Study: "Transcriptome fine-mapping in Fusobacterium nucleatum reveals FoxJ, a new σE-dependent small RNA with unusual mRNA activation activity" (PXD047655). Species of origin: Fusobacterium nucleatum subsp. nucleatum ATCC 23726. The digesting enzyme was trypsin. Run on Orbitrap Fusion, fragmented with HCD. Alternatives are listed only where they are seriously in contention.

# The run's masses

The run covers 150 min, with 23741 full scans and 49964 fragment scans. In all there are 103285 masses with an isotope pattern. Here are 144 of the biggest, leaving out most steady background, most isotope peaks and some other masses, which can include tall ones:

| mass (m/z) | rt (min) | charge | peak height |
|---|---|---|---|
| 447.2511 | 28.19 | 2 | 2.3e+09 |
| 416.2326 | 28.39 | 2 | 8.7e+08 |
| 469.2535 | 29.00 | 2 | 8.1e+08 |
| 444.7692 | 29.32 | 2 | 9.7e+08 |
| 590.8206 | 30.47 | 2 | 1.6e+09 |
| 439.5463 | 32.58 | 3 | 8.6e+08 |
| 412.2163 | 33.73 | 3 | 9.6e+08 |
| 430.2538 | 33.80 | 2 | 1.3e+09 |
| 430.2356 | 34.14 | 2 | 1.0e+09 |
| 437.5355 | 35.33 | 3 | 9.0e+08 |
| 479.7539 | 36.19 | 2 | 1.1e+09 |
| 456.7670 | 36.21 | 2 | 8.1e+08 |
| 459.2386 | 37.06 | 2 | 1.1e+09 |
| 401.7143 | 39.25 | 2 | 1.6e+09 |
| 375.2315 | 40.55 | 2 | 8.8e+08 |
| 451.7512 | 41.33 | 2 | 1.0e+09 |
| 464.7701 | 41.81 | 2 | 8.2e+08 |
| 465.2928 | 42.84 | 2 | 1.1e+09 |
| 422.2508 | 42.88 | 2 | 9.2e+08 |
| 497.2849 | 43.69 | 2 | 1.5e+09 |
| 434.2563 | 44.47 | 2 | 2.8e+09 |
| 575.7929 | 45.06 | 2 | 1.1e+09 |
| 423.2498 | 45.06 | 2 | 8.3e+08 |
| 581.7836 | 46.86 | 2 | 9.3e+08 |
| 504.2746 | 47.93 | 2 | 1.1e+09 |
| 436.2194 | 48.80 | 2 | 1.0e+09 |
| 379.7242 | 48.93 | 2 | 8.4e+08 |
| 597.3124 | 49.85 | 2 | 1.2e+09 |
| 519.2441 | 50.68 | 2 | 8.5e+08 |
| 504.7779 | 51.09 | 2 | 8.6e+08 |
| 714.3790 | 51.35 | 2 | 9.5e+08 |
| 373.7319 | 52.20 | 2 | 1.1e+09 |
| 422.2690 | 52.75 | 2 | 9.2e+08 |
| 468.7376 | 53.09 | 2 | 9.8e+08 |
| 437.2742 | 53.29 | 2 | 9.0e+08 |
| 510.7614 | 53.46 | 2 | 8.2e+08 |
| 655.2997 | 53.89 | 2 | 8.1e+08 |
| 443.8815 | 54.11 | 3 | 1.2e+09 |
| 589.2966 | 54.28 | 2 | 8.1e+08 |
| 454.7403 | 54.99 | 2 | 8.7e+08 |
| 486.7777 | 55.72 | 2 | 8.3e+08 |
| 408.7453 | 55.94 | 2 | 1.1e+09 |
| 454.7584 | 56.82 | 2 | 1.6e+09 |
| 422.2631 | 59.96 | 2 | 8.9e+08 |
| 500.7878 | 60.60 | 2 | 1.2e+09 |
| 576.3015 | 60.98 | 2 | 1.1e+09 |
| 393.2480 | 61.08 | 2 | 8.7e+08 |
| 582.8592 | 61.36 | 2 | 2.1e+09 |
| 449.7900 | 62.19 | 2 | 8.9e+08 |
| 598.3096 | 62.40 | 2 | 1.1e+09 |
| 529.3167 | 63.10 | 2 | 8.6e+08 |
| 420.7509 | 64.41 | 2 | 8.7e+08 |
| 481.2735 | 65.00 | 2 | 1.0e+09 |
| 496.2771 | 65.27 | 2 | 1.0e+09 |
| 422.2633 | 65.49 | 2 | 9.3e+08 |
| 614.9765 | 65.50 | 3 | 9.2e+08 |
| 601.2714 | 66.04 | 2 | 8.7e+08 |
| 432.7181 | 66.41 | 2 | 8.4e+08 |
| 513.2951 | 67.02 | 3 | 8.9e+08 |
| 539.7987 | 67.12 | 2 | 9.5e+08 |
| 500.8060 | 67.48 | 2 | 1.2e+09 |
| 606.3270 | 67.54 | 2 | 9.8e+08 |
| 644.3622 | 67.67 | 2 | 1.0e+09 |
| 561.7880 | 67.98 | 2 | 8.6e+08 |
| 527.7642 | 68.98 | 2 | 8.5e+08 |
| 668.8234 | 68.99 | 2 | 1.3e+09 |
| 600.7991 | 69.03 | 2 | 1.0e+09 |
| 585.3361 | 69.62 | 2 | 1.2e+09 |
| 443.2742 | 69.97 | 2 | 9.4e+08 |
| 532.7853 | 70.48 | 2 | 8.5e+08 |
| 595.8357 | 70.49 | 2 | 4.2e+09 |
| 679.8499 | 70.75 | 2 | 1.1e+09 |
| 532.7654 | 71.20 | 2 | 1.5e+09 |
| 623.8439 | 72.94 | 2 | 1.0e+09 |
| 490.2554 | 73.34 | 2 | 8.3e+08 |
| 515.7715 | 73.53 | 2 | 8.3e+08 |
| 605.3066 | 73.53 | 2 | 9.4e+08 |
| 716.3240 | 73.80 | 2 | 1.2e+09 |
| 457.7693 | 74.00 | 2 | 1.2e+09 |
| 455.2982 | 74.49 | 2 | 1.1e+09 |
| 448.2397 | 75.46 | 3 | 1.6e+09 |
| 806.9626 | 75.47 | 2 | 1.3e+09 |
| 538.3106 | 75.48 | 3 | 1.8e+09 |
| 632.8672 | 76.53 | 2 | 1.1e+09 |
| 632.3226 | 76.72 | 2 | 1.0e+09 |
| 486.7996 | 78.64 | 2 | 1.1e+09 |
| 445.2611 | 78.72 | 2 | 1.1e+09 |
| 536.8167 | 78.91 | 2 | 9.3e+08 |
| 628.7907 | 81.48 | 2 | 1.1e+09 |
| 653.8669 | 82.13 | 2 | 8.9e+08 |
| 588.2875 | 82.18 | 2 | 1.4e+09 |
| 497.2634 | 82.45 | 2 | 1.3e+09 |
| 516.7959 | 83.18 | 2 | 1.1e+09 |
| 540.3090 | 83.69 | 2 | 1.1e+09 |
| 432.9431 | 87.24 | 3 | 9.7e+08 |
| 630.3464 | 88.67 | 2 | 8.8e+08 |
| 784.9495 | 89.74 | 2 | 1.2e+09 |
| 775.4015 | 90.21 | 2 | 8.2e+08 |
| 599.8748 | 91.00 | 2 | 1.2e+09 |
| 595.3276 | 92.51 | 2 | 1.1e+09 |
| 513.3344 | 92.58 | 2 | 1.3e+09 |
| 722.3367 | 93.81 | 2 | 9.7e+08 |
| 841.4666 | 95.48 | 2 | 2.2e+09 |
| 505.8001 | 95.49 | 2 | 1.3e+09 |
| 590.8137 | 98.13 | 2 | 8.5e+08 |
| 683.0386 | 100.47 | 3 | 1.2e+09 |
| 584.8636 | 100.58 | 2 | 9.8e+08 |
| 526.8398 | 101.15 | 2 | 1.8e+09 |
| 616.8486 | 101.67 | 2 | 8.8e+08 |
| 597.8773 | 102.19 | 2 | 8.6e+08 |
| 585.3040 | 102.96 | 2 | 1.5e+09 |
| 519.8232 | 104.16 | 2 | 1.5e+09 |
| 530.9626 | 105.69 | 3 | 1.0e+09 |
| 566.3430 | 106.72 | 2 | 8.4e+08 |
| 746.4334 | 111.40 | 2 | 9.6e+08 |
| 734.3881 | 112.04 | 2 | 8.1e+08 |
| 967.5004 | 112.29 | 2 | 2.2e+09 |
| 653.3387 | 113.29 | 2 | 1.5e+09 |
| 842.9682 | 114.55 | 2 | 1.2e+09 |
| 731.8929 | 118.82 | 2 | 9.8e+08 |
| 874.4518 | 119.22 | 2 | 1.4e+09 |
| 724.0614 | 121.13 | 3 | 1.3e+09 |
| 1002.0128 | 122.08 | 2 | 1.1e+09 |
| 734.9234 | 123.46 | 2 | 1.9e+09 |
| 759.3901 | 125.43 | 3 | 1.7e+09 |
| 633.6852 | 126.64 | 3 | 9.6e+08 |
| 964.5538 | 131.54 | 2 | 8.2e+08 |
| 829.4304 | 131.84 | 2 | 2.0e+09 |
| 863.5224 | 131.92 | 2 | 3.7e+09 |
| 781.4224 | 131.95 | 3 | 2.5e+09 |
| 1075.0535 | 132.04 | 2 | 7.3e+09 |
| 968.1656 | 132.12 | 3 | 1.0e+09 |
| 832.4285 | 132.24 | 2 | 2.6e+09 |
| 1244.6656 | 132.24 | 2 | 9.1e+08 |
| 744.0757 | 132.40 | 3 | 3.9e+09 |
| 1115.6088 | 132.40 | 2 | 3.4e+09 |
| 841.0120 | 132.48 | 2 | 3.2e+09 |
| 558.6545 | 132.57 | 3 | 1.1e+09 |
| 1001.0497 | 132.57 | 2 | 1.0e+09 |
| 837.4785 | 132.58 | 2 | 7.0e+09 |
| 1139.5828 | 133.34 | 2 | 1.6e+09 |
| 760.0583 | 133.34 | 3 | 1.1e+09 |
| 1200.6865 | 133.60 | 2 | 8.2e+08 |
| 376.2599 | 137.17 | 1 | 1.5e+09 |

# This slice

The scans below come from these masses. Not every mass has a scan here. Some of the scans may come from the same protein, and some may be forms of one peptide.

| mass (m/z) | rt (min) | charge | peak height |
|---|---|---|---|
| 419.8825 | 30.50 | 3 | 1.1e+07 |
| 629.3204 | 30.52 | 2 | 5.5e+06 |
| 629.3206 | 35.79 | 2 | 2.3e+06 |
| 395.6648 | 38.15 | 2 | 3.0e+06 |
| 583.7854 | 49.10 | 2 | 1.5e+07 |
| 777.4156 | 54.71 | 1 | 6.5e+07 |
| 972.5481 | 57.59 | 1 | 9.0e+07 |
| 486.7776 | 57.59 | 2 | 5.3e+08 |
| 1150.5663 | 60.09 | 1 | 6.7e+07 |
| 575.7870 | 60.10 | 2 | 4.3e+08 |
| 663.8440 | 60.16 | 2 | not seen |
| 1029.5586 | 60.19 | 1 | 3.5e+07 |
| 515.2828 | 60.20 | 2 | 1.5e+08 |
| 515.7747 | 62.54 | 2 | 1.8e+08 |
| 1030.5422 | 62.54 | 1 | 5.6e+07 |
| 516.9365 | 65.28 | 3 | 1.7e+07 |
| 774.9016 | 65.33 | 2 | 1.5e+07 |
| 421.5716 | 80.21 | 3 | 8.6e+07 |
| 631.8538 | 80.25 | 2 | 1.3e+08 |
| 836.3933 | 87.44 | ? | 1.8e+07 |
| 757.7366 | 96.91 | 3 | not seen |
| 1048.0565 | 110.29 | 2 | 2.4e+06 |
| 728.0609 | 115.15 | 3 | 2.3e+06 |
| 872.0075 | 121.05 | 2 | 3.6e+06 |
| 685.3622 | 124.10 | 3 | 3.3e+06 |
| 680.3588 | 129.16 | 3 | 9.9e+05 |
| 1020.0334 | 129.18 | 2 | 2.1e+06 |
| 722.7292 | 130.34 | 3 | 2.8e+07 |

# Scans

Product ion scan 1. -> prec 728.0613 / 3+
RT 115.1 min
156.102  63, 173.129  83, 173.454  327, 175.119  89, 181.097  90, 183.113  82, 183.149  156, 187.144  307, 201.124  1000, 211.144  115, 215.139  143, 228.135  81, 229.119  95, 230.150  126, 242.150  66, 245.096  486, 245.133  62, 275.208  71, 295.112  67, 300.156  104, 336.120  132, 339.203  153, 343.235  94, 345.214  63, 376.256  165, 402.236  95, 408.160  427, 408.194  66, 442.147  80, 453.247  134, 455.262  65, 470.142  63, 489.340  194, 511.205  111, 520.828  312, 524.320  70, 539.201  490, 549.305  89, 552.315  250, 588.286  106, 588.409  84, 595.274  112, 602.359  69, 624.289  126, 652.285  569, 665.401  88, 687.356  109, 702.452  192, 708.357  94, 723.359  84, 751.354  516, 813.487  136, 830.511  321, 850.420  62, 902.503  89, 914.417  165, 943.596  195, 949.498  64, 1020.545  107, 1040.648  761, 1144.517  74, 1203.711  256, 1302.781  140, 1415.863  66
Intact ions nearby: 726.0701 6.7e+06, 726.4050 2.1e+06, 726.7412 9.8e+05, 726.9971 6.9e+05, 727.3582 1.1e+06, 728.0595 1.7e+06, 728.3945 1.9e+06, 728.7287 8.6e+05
Ranked matches: {"DIPM(ox)YMIVYPLQNVITKK": "55%", "DIPMYM(ox)IVYPLQNVITKK": "40%"}
The fragments leave the site open.
Fragment assignments (first sequence): 275.208 = y2, 376.256 = y3, 489.340 = y4, 588.409 = y5, 702.452 = y6, 830.511 = y7, 943.596 = y8, 1040.648 = y9, 520.828 = y9++, 1203.711 = y10, 602.359 = y10++, 1302.781 = y11, 1415.863 = y12, 229.119 = b2, 813.487 = y7-NH3, 201.124 = a2, 339.203 = internal PLQ, 343.235 = internal ITK, 408.160 = internal PM(ox)Y, 408.194 = internal YMI, 442.147 = internal M(ox)YM, 453.247 = internal PLQN, 455.262 = internal LQNV, 539.201 = internal PM(ox)YM, 552.315 = internal PLQNV, 652.285 = internal PM(ox)YMI, 665.401 = internal PLQNVI, 751.354 = internal PM(ox)YMIV

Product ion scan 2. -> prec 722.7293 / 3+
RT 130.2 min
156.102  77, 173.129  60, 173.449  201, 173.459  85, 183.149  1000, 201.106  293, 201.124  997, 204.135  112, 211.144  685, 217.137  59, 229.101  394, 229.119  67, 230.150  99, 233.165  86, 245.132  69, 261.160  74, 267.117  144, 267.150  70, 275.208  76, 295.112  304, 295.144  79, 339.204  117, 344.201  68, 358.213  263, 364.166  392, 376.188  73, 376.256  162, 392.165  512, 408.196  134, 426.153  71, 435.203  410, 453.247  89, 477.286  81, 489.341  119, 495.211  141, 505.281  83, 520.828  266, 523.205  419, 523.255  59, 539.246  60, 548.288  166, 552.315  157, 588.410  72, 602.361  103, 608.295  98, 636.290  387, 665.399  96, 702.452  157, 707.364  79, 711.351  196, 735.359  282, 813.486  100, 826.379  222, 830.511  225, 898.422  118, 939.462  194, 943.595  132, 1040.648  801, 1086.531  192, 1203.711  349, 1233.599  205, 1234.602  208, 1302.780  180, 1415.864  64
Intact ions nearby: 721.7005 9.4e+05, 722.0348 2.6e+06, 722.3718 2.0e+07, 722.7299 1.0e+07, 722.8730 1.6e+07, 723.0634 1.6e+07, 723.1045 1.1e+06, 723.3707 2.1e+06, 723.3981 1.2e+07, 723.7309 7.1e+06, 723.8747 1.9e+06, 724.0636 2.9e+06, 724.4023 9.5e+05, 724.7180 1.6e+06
Ranked matches: {"DIPMYMIVYPLQNVITKK": "99%"}
Fragment assignments: 275.208 = y2, 376.256 = y3, 489.341 = y4, 588.410 = y5, 702.452 = y6, 830.511 = y7, 943.595 = y8, 1040.648 = y9, 520.828 = y9++, 1203.711 = y10, 602.361 = y10++, 1302.780 = y11, 1415.864 = y12, 229.119 = b2, 813.486 = y7-NH3, 201.124 = a2, 339.204 = internal PLQ, 344.201 = internal MIV, 392.165 = internal PMY, 408.196 = internal YMI, 426.153 = internal MYM, 453.247 = internal PLQN, 523.205 = internal PMYM, 552.315 = internal PLQNV, 636.290 = internal PMYMI, 665.399 = internal PLQNVI, 735.359 = internal PMYMIV

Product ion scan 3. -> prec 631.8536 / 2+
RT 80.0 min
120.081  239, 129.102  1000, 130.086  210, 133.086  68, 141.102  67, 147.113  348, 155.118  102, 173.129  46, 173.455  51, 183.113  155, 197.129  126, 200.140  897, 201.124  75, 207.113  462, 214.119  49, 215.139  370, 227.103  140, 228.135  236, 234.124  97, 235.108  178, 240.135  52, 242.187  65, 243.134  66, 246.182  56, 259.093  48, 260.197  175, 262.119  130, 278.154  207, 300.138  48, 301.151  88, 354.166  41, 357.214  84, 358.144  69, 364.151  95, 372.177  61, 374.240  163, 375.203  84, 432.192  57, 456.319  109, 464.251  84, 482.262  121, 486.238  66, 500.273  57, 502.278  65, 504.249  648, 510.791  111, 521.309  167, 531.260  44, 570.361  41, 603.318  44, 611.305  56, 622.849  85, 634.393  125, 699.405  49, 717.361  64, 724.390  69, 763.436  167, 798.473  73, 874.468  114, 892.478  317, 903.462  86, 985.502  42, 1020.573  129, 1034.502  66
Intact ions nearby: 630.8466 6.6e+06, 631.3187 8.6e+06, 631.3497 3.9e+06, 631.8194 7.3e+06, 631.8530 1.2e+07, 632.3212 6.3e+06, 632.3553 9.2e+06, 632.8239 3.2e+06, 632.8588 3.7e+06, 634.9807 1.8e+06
Ranked matches: {"ELKEELFNLK": "99%"}
Fragment assignments: 147.113 = y1, 260.197 = y2, 374.240 = y3, 521.309 = y4, 634.393 = y5, 763.436 = y6, 892.478 = y7, 1020.573 = y8, 510.791 = y8++, 243.134 = b2, 500.273 = b4, 129.102 = y1-H2O, 130.086 = y1-NH3, 242.187 = y2-H2O, 357.214 = y3-NH3, 874.468 = y7-H2O, 502.278 = y8-NH3++, 482.262 = b4-H2O, 611.305 = b5-H2O, 724.390 = b6-H2O, 985.502 = b8-H2O, 215.139 = a2, 622.849 = p-H2O++, 354.166 = internal EEL-H2O, 372.177 = internal EEL, 375.203 = internal LFN, 504.249 = internal ELFN, 120.081 = immonium F

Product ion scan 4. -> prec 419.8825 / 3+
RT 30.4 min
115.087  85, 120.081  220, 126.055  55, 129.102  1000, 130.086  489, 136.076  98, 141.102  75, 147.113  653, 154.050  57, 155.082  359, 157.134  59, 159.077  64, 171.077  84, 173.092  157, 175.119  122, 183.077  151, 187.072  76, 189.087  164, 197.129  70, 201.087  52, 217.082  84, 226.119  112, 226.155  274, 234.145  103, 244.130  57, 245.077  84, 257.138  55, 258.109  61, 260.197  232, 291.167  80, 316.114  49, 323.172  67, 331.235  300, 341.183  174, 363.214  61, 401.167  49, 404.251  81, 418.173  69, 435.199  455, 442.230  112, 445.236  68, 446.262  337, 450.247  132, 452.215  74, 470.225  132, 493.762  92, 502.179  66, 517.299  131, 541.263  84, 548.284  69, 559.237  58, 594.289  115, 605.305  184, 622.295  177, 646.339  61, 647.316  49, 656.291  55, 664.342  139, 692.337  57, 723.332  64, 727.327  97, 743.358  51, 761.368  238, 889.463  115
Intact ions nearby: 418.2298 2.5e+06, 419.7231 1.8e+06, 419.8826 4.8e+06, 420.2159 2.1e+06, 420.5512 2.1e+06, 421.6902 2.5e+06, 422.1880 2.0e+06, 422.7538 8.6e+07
Ranked matches: {"EAAPKDEAN(deam)AIK": "99%"}
Fragment assignments: 147.113 = y1, 260.197 = y2, 331.235 = y3, 446.262 = y4, 517.299 = y5, 646.339 = y6, 761.368 = y7, 889.463 = y8, 445.236 = y8++, 493.762 = y9++, 201.087 = b2, 129.102 = y1-H2O, 130.086 = y1-NH3, 743.358 = y7-H2O, 183.077 = b2-H2O, 594.289 = b6-H2O, 723.332 = b7-H2O, 173.092 = a2, 244.130 = a3, 258.109 = internal AN(deam)A, 316.114 = internal DEA, 341.183 = internal PKD, 470.225 = internal PKDE, 541.263 = internal PKDEA, 656.291 = internal PKDEAN(deam)

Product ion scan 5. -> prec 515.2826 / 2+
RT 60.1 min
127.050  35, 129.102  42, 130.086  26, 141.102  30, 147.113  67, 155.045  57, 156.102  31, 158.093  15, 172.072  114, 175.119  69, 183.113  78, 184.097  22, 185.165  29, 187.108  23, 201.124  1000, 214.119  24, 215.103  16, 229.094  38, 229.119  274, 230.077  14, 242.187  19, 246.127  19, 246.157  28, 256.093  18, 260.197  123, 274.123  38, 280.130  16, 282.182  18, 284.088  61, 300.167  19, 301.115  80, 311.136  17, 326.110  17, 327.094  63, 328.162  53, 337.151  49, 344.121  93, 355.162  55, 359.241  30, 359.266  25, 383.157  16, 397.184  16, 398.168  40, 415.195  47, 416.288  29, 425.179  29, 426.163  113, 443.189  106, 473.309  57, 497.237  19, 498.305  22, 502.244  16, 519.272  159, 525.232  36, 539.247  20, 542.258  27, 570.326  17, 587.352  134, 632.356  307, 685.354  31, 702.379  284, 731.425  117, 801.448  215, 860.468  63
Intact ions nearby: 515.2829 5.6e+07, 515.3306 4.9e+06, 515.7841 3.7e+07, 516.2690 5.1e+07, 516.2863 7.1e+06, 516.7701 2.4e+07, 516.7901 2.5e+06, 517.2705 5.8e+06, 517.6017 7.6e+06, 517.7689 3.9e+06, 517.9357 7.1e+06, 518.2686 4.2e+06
Ranked matches: {"DLVDNGGVIK": "99%"}
Fragment assignments: 147.113 = y1, 260.197 = y2, 359.266 = y3, 416.288 = y4, 473.309 = y5, 587.352 = y6, 702.379 = y7, 801.448 = y8, 229.119 = b2, 129.102 = y1-H2O, 130.086 = y1-NH3, 242.187 = y2-H2O, 570.326 = y6-NH3, 685.354 = y7-NH3, 539.247 = b5-H2O, 201.124 = a2, 187.108 = internal VD-CO, 214.119 = internal GGV, 215.103 = internal VD, 229.094 = internal NGG, 230.077 = internal DN, 328.162 = internal NGGV, 344.121 = internal DNGG
Looks chimeric with: GNEVIC(cam)IAR, 2+, precursor 516.27. Ions: 172.072 = b2, 175.119 = y1, 246.157 = y2, 301.115 = b3, 359.241 = y3, 519.272 = y4, 632.356 = y5, 731.425 = y6, 860.468 = y7

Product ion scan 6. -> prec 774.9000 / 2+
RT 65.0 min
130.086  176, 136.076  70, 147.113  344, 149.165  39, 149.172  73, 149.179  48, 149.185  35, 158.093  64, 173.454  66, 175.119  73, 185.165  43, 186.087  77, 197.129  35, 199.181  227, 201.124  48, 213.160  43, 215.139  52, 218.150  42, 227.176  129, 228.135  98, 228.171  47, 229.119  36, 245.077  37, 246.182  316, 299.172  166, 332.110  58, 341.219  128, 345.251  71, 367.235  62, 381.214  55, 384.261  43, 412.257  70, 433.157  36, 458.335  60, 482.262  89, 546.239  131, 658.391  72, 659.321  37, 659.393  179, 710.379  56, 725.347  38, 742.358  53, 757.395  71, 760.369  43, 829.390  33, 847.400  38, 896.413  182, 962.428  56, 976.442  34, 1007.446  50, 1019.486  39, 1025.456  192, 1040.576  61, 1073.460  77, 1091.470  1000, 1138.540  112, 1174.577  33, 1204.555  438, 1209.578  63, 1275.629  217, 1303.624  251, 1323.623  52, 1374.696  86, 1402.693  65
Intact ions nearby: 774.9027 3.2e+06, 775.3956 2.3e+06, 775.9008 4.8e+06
Ranked matches: {"EIREMTSEDLVVK": "99%"}
Fragment assignments: 147.113 = y1, 246.182 = y2, 345.251 = y3, 458.335 = y4, 710.379 = y12++, 659.321 = b5, 760.369 = b6, 847.400 = b7, 976.442 = b8, 1091.470 = b9, 546.239 = b9++, 1204.555 = b10, 1303.624 = b11, 1402.693 = b12, 130.086 = y1-NH3, 228.171 = y2-H2O, 742.358 = b6-H2O, 829.390 = b7-H2O, 1073.460 = b9-H2O, 215.139 = a2, 1275.629 = a11, 1374.696 = a12, 185.165 = internal LV-CO, 201.124 = internal DL-CO, 213.160 = internal LV, 229.119 = internal DL, 245.077 = internal ED, 332.110 = internal SED, 433.157 = internal TSED
Looks chimeric with: ILNALEGNNETYAK, 2+, precursor 775.40. Ions: 218.150 = y2, 227.176 = b2, 341.219 = b3, 381.214 = y3, 412.257 = b4, 482.262 = y4, 725.347 = y6, 896.413 = y8, 1025.456 = y9, 1138.540 = y10, 1209.578 = y11, 1323.623 = y12

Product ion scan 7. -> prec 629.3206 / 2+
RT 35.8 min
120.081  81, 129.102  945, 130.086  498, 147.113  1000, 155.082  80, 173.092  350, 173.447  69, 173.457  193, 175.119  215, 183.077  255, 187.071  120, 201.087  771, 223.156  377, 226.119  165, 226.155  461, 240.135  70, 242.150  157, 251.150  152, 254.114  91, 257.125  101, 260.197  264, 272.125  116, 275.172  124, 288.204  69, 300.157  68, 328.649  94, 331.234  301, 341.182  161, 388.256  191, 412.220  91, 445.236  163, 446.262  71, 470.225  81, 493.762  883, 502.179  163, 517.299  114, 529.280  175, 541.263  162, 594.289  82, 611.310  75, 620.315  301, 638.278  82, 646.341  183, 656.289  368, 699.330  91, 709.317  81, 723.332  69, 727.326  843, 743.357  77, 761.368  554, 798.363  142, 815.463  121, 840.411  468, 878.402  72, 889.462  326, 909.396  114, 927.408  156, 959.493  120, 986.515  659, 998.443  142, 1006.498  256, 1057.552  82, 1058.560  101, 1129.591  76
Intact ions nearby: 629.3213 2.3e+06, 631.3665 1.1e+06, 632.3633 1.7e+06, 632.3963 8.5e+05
Same neutral mass as scan 4, in a different charge state, but 5 min later. Shared peaks include that scan's y3, y4, y5, y6, y7, y8, y8++ and y9++.
Ranked matches: {"EAAPKDEAN(deam)AIK": "99%"}
Fragment assignments: 147.113 = y1, 260.197 = y2, 331.234 = y3, 446.262 = y4, 517.299 = y5, 646.341 = y6, 761.368 = y7, 889.462 = y8, 445.236 = y8++, 986.515 = y9, 493.762 = y9++, 1057.552 = y10, 529.280 = y10++, 201.087 = b2, 272.125 = b3, 927.408 = b9, 998.443 = b10, 129.102 = y1-H2O, 130.086 = y1-NH3, 743.357 = y7-H2O, 183.077 = b2-H2O, 254.114 = b3-H2O, 594.289 = b6-H2O, 723.332 = b7-H2O, 909.396 = b9-H2O, 173.092 = a2, 620.315 = p-H2O++, 187.071 = internal AN(deam), 226.155 = internal PK, 240.135 = internal AAP, 300.157 = internal N(deam)AI, 341.182 = internal PKD, 412.220 = internal APKD, 470.225 = internal PKDE, 541.263 = internal PKDEA, 656.289 = internal PKDEAN(deam), 1058.560 = y10 isotope

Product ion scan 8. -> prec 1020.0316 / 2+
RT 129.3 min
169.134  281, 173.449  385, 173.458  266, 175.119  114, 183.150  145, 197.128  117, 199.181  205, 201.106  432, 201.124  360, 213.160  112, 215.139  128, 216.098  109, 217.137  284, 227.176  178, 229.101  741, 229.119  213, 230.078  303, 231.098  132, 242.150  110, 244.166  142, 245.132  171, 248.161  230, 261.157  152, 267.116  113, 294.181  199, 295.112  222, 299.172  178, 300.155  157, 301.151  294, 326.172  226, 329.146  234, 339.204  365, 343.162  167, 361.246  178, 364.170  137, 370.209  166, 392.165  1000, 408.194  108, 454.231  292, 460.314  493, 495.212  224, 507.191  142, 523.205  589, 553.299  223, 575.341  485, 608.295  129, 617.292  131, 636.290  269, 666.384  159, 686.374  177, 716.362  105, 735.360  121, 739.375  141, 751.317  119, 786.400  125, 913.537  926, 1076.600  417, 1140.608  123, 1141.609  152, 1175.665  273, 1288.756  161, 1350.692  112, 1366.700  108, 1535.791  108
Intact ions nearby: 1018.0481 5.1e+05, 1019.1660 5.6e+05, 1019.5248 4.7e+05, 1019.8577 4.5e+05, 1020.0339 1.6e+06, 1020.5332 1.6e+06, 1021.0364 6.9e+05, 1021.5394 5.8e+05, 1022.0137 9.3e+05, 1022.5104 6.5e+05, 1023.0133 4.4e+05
Against scan 2, the neutral mass is about 127.12 Da lighter. Shared peaks include that scan's b2. Shifted by that mass: scan 2's y6 to 575.341 (y5 here), y9 to 913.537 (y8 here), y10 to 1076.600 (y9 here), y11 to 1175.665 (y10 here), y12 to 1288.756 (y11 here).
Ranked matches: {"DIPMYMIVYPLQN(deam)VITK": "99%"}
Fragment assignments: 248.161 = y2, 361.246 = y3, 460.314 = y4, 575.341 = y5, 913.537 = y8, 1076.600 = y9, 1175.665 = y10, 1288.756 = y11, 229.119 = b2, 326.172 = b3, 751.317 = b6, 686.374 = y6-NH3, 201.124 = a2, 339.204 = internal PLQ, 343.162 = internal QN(deam)V, 392.165 = internal PMY, 408.194 = internal YMI, 454.231 = internal PLQN(deam), 523.205 = internal PMYM, 553.299 = internal PLQN(deam)V, 636.290 = internal PMYMI, 666.384 = internal PLQN(deam)VI, 735.360 = internal PMYMIV

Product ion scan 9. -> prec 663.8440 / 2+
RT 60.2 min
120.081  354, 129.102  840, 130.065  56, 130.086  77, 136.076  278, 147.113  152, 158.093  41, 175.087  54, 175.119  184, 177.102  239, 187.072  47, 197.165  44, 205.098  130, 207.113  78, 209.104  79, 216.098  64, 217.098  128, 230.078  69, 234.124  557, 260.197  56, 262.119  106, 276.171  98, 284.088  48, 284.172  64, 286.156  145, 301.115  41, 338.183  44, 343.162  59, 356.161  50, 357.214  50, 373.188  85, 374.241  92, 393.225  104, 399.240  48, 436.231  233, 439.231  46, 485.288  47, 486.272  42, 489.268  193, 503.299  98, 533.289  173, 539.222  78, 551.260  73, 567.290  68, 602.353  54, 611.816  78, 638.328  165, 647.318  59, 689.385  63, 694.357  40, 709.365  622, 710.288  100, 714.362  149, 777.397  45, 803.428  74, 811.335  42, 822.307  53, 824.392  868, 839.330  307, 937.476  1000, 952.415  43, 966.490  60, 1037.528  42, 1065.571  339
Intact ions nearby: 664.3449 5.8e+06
Ranked matches: {"NFKLDAAQTYR": "99%"}
Fragment assignments: 175.119 = y1, 338.183 = y2, 439.231 = y3, 567.290 = y4, 638.328 = y5, 709.365 = y6, 824.392 = y7, 937.476 = y8, 1065.571 = y9, 533.289 = y9++, 262.119 = b2, 503.299 = b4, 158.093 = y1-NH3, 373.188 = b3-NH3, 485.288 = b4-H2O, 486.272 = b4-NH3, 234.124 = a2, 187.072 = internal DA, 276.171 = internal FK, 357.214 = internal KLD, 120.081 = immonium F, 136.076 = immonium Y

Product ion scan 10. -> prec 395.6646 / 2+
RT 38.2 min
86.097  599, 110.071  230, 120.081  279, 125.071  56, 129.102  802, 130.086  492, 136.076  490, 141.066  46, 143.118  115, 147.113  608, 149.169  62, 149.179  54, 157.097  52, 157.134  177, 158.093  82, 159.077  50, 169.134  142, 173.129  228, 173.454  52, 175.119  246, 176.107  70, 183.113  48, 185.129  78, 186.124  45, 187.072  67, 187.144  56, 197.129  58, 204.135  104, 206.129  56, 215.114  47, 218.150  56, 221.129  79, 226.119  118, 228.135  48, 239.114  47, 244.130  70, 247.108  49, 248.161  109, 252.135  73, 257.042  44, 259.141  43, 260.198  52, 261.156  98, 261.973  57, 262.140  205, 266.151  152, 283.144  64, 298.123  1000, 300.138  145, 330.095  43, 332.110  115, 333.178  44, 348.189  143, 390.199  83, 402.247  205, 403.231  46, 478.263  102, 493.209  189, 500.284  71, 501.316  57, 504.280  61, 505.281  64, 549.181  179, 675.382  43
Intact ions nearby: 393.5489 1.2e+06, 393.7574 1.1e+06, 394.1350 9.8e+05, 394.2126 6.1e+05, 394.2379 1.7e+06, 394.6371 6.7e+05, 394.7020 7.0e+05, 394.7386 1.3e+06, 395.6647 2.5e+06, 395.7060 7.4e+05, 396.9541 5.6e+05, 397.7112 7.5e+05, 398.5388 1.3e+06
Ranked matches: no peptide assigned

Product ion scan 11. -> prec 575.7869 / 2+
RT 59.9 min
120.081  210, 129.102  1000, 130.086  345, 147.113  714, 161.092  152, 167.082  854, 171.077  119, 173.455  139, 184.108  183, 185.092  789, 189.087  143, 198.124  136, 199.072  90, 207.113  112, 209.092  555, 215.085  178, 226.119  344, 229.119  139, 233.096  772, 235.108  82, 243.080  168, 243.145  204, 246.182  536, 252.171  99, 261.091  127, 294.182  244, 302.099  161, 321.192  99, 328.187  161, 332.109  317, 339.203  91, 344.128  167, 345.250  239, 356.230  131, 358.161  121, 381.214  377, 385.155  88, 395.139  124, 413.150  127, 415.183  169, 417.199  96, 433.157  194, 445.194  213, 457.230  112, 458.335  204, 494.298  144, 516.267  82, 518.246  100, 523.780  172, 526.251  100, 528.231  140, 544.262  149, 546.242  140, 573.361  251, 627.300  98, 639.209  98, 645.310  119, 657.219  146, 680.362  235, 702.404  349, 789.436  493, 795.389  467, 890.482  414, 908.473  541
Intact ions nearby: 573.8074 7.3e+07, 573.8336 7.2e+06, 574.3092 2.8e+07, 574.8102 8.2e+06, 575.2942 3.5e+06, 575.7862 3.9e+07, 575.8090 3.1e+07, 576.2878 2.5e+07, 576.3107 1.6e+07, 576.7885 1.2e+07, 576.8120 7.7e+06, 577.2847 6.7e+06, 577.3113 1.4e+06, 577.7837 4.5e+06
Compared with scan 6, the neutral mass is about 398.23 Da lighter. Recurring here: that scan's y1, y2, y3 and y4. Shifted by that mass: that scan's b5 to 261.091 (b2 here).
Ranked matches: {"EMTSEDLVVK": "99%"}
Fragment assignments: 147.113 = y1, 246.182 = y2, 345.250 = y3, 458.335 = y4, 573.361 = y5, 702.404 = y6, 789.436 = y7, 890.482 = y8, 261.091 = b2, 129.102 = y1-H2O, 130.086 = y1-NH3, 243.080 = b2-H2O, 344.128 = b3-H2O, 233.096 = a2, 328.187 = internal DLV, 332.109 = internal SED, 358.161 = internal EDL, 433.157 = internal TSED, 445.194 = internal SEDL, 457.230 = internal EDLV

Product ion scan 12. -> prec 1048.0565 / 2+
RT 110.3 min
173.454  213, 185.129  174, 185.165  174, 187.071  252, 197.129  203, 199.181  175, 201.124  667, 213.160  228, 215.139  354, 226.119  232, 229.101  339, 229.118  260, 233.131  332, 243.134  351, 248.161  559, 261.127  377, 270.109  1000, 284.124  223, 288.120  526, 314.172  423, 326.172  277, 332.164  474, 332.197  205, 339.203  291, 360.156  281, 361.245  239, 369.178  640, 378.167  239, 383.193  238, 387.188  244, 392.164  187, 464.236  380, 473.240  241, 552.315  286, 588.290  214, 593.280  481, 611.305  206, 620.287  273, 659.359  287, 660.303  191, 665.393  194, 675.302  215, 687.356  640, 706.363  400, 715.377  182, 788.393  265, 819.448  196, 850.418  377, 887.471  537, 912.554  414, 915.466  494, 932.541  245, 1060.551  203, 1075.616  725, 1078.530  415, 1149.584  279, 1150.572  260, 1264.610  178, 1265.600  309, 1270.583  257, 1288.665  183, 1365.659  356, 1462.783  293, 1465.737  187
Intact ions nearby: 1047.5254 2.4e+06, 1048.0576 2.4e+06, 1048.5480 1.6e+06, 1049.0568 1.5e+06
Ranked matches: not identified

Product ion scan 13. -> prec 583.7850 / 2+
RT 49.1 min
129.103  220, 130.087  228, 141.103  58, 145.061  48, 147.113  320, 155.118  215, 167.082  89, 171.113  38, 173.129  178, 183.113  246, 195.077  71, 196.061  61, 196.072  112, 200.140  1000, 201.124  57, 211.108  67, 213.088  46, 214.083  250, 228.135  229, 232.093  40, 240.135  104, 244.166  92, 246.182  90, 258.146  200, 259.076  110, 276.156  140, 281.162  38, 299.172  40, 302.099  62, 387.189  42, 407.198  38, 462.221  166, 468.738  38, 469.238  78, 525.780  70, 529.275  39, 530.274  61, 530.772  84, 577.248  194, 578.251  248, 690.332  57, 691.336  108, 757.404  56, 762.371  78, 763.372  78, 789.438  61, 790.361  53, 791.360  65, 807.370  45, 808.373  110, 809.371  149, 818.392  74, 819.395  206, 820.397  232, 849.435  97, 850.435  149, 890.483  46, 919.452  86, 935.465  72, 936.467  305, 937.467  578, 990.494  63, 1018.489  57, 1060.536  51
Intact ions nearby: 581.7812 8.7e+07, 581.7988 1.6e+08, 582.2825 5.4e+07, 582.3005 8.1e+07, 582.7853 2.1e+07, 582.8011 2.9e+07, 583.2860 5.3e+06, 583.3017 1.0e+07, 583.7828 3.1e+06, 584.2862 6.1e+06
Against scan 11, the neutral mass is about 16.00 Da heavier. The peaks in common include scan 11's y1, y2, y7 and y8.
Ranked matches: {"EM(ox)TSEDLVVK": "90%"}
Fragment assignments: 147.113 = y1, 246.182 = y2, 789.438 = y7, 890.483 = y8, 129.103 = y1-H2O, 130.087 = y1-NH3, 213.088 = b2-CH4SO, 259.076 = b2-H2O

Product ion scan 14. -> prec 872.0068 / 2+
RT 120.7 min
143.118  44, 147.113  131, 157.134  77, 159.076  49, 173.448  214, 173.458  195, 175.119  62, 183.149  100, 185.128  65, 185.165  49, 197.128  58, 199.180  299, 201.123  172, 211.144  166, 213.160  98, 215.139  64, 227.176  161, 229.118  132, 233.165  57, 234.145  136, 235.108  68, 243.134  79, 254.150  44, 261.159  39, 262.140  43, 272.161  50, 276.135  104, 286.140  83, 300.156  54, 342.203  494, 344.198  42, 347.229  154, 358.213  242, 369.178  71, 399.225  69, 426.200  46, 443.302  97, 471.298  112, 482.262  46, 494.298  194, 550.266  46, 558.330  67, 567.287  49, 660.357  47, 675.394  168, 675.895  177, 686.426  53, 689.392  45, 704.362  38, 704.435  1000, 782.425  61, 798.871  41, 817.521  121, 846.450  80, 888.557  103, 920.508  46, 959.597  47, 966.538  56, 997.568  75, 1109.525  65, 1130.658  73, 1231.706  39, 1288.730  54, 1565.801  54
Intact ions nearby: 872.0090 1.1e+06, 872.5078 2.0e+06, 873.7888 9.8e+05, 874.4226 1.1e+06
Ranked matches: {"ILDLGTGNAAIPLFLSK": "99%"}
Fragment assignments: 147.113 = y1, 234.145 = y2, 347.229 = y3, 494.298 = y4, 704.435 = y6, 817.521 = y7, 888.557 = y8, 959.597 = y9, 1130.658 = y11, 1231.706 = y12, 1288.730 = y13, 227.176 = b2, 342.203 = b3, 686.426 = y6-H2O, 471.298 = y9-H2O++, 199.180 = a2, 157.134 = internal AI-CO, 159.076 = internal GT, 183.149 = internal IP-CO, 185.128 = internal AI, 201.123 = internal LS, 211.144 = internal IP, 229.118 = internal LD, 233.165 = internal LF-CO, 254.150 = internal LGT-H2O, 261.159 = internal LF, 272.161 = internal LGT, 286.140 = internal DLG, 358.213 = internal PLF, 399.225 = internal LDLG, 558.330 = internal PLFLS

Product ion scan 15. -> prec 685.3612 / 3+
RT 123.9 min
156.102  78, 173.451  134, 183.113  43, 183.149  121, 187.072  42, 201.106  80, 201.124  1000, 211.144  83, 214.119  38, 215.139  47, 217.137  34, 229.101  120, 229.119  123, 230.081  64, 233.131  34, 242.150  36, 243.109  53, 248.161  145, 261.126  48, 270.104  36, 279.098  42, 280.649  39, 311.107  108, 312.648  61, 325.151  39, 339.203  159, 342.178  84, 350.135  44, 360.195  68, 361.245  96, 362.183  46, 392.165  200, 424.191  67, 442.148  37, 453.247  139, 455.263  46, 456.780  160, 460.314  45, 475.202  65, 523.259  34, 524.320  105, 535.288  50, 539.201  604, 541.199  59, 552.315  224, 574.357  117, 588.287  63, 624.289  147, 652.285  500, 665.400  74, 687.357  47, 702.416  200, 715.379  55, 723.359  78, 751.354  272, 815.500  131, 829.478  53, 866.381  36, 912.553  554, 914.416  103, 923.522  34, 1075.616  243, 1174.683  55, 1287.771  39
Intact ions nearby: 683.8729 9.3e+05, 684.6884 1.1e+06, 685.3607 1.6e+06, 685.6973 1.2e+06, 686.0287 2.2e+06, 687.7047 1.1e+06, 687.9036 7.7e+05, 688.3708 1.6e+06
Relative to scan 8, the neutral mass is about 15.01 Da heavier. The peaks in common include that scan's b2, y2, y3 and y4.
Ranked matches: {"DIPMYM(ox)IVYPLQNVITK": "55%", "DIPM(ox)YMIVYPLQNVITK": "40%"}
The fragments leave the site open.
Fragment assignments (first sequence): 248.161 = y2, 361.245 = y3, 460.314 = y4, 574.357 = y5, 702.416 = y6, 815.500 = y7, 912.553 = y8, 456.780 = y8++, 1075.616 = y9, 1174.683 = y10, 1287.771 = y11, 229.119 = b2, 201.124 = a2, 339.203 = internal PLQ, 342.178 = internal QNV, 360.195 = internal M(ox)IV, 392.165 = internal PMY, 424.191 = internal YM(ox)I, 442.148 = internal MYM(ox), 453.247 = internal PLQN, 455.263 = internal LQNV, 523.259 = internal YM(ox)IV, 539.201 = internal PMYM(ox), 552.315 = internal PLQNV, 652.285 = internal PMYM(ox)I, 665.400 = internal PLQNVI, 751.354 = internal PMYM(ox)IV

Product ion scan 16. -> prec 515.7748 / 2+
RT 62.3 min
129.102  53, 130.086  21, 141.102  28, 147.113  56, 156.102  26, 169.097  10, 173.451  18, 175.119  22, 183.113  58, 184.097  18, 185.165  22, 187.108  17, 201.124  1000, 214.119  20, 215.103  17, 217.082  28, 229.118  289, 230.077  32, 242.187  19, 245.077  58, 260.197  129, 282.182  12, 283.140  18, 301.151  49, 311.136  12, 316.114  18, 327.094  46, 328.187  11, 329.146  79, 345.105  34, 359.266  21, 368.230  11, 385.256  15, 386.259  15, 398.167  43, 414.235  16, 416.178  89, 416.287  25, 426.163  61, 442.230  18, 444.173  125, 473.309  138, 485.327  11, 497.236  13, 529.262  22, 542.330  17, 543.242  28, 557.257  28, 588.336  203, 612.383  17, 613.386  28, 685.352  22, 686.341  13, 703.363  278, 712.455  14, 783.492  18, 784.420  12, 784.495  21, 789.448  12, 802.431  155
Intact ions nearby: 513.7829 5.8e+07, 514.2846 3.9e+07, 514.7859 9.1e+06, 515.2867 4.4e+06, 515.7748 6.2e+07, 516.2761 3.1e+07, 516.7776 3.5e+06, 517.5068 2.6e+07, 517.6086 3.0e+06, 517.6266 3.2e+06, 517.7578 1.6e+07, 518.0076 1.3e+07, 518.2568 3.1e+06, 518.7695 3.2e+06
Relative to scan 5, the neutral mass is about 0.98 Da heavier. The peaks in common include scan 5's b2, y1, y2, y3, y4 and y5. Shifted by that mass: scan 5's y6 to 588.336, y7 to 703.363, y8 to 802.431.
Ranked matches: {"DLVDN(deam)GGVIK": "99%"}
Fragment assignments: 147.113 = y1, 260.197 = y2, 359.266 = y3, 416.287 = y4, 473.309 = y5, 588.336 = y6, 703.363 = y7, 802.431 = y8, 229.118 = b2, 328.187 = b3, 129.102 = y1-H2O, 130.086 = y1-NH3, 242.187 = y2-H2O, 685.352 = y7-H2O, 686.341 = y7-NH3, 784.420 = y8-H2O, 201.124 = a2, 187.108 = internal VD-CO, 214.119 = internal GGV, 215.103 = internal VD, 230.077 = internal N(deam)GG, 329.146 = internal N(deam)GGV, 345.105 = internal DN(deam)GG

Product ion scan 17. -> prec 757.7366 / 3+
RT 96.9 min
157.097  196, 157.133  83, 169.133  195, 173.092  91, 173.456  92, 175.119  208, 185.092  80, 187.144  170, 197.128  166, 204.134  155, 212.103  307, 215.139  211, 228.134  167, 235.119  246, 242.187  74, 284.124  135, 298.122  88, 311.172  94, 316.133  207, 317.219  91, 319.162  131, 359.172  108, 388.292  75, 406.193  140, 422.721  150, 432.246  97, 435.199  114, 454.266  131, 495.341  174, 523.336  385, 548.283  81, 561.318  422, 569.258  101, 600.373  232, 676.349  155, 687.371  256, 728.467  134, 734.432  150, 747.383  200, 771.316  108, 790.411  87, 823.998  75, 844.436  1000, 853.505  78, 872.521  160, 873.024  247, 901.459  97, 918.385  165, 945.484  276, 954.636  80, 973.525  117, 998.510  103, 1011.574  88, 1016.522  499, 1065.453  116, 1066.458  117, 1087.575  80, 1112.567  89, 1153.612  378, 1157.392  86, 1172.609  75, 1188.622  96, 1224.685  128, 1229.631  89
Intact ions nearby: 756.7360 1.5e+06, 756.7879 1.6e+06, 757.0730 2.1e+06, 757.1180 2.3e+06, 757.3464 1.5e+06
Ranked matches: {"AIIEKPEMAIGGSRAAQN(deam)GDIK selected as M+1": "40%", "AIIEKPEMAIGGSRAAQNGDIK selected as M+2": "15%", "VGNIAGC(cam)IVIDGKVRNDSNIR selected as M+1": "5%"}
Fragment assignments (first sequence): 432.246 = y4, 973.525 = y9, 1153.612 = b11, 242.187 = y2-H2O, 157.133 = a2

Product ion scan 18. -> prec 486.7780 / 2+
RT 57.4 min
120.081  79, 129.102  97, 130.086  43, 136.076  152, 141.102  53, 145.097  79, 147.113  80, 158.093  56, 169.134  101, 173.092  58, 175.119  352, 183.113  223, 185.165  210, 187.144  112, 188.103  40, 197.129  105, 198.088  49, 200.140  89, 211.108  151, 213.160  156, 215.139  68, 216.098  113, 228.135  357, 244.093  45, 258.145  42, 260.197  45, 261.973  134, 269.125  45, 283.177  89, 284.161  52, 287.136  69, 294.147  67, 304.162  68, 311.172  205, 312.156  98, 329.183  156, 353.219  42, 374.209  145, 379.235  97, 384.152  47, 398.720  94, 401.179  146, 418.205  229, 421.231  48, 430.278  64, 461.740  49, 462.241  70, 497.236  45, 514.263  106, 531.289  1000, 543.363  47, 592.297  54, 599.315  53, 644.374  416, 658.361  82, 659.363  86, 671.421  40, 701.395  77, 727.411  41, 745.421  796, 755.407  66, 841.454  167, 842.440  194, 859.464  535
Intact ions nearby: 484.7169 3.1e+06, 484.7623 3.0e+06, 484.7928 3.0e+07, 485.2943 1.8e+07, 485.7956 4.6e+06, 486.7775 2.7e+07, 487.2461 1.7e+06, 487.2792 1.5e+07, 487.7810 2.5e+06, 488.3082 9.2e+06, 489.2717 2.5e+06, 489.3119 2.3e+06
Ranked matches: {"INTILNER": "99%"}
Fragment assignments: 175.119 = y1, 304.162 = y2, 418.205 = y3, 531.289 = y4, 644.374 = y5, 745.421 = y6, 859.464 = y7, 228.135 = b2, 329.183 = b3, 158.093 = y1-NH3, 287.136 = y2-NH3, 401.179 = y3-NH3, 514.263 = y4-NH3, 727.411 = y6-H2O, 841.454 = y7-H2O, 842.440 = y7-NH3, 421.231 = y7-H2O++, 211.108 = b2-NH3, 311.172 = b3-H2O, 312.156 = b3-NH3, 200.140 = a2, 187.144 = internal TI-CO, 188.103 = internal NT-CO, 197.129 = internal TI-H2O, 198.088 = internal NT-H2O, 215.139 = internal TI, 216.098 = internal NT, 244.093 = internal NE

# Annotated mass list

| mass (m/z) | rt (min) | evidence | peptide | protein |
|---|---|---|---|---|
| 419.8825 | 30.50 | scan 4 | EAAPKDEAN(deam)AIK | rplL |
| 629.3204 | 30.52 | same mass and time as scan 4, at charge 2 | EAAPKDEAN(deam)AIK | rplL |
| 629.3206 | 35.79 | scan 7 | EAAPKDEAN(deam)AIK | rplL |
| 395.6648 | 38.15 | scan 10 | unknown | - |
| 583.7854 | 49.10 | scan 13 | EM(ox)TSEDLVVK | rpmC |
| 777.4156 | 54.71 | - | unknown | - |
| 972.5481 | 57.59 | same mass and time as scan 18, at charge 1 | INTILNER | rpmC |
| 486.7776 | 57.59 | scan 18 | INTILNER | rpmC |
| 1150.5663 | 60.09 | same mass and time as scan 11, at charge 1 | EMTSEDLVVK | rpmC |
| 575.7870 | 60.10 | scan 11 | EMTSEDLVVK | rpmC |
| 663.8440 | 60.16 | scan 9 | NFKLDAAQTYR | oppA3 |
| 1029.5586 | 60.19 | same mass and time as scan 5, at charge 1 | DLVDNGGVIK | rplL |
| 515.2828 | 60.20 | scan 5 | DLVDNGGVIK | rplL |
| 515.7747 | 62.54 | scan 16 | DLVDN(deam)GGVIK | rplL |
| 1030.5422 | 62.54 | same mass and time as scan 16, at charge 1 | DLVDN(deam)GGVIK | rplL |
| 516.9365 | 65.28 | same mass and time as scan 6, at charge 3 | EIREMTSEDLVVK | rpmC |
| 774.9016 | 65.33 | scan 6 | EIREMTSEDLVVK | rpmC |
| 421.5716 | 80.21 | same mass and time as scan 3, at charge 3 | ELKEELFNLK | rpmC |
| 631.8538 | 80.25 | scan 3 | ELKEELFNLK | rpmC |
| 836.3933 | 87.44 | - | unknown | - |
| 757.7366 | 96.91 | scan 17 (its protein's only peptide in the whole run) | AIIEKPEMAIGGSRAAQN(deam)GDIK selected as M+1 (only a guess) | gspG, if the peptide is right (rests on one peptide) |
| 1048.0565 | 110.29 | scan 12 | unknown | - |
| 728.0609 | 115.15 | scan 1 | DIPM(ox)YMIVYPLQNVITKK (site uncertain) | oppA3 |
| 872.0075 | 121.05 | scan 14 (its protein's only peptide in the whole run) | ILDLGTGNAAIPLFLSK | Methyltransferase small domain-containing protein (D5RDV0) (rests on one peptide) |
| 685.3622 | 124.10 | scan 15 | DIPMYM(ox)IVYPLQNVITK (site uncertain) | oppA3 |
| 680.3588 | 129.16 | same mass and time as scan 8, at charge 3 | DIPMYMIVYPLQN(deam)VITK | oppA3 |
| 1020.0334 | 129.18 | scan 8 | DIPMYMIVYPLQN(deam)VITK | oppA3 |
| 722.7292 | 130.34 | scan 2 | DIPMYMIVYPLQNVITKK | oppA3 |

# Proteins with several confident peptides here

- Scans 1, 2, 8, 9 and 15: 3 peptides of ABC transporter, substrate-binding protein, family 5 (oppA3, D5RBV3). These scans cover residues 472-489 and 493-503 of its 511 residues.
- Scans 3, 6, 11, 13 and 18: 4 peptides of Large ribosomal subunit protein uL29 (rpmC, Q8RIG3). These scans cover residues 5-17, 20-29 and 53-60 of its 60 residues.
- Scans 4, 5, 7 and 16: 2 peptides of Large ribosomal subunit protein bL12 (rplL, Q8RHI5). These scans cover residues 88-109 of its 122 residues.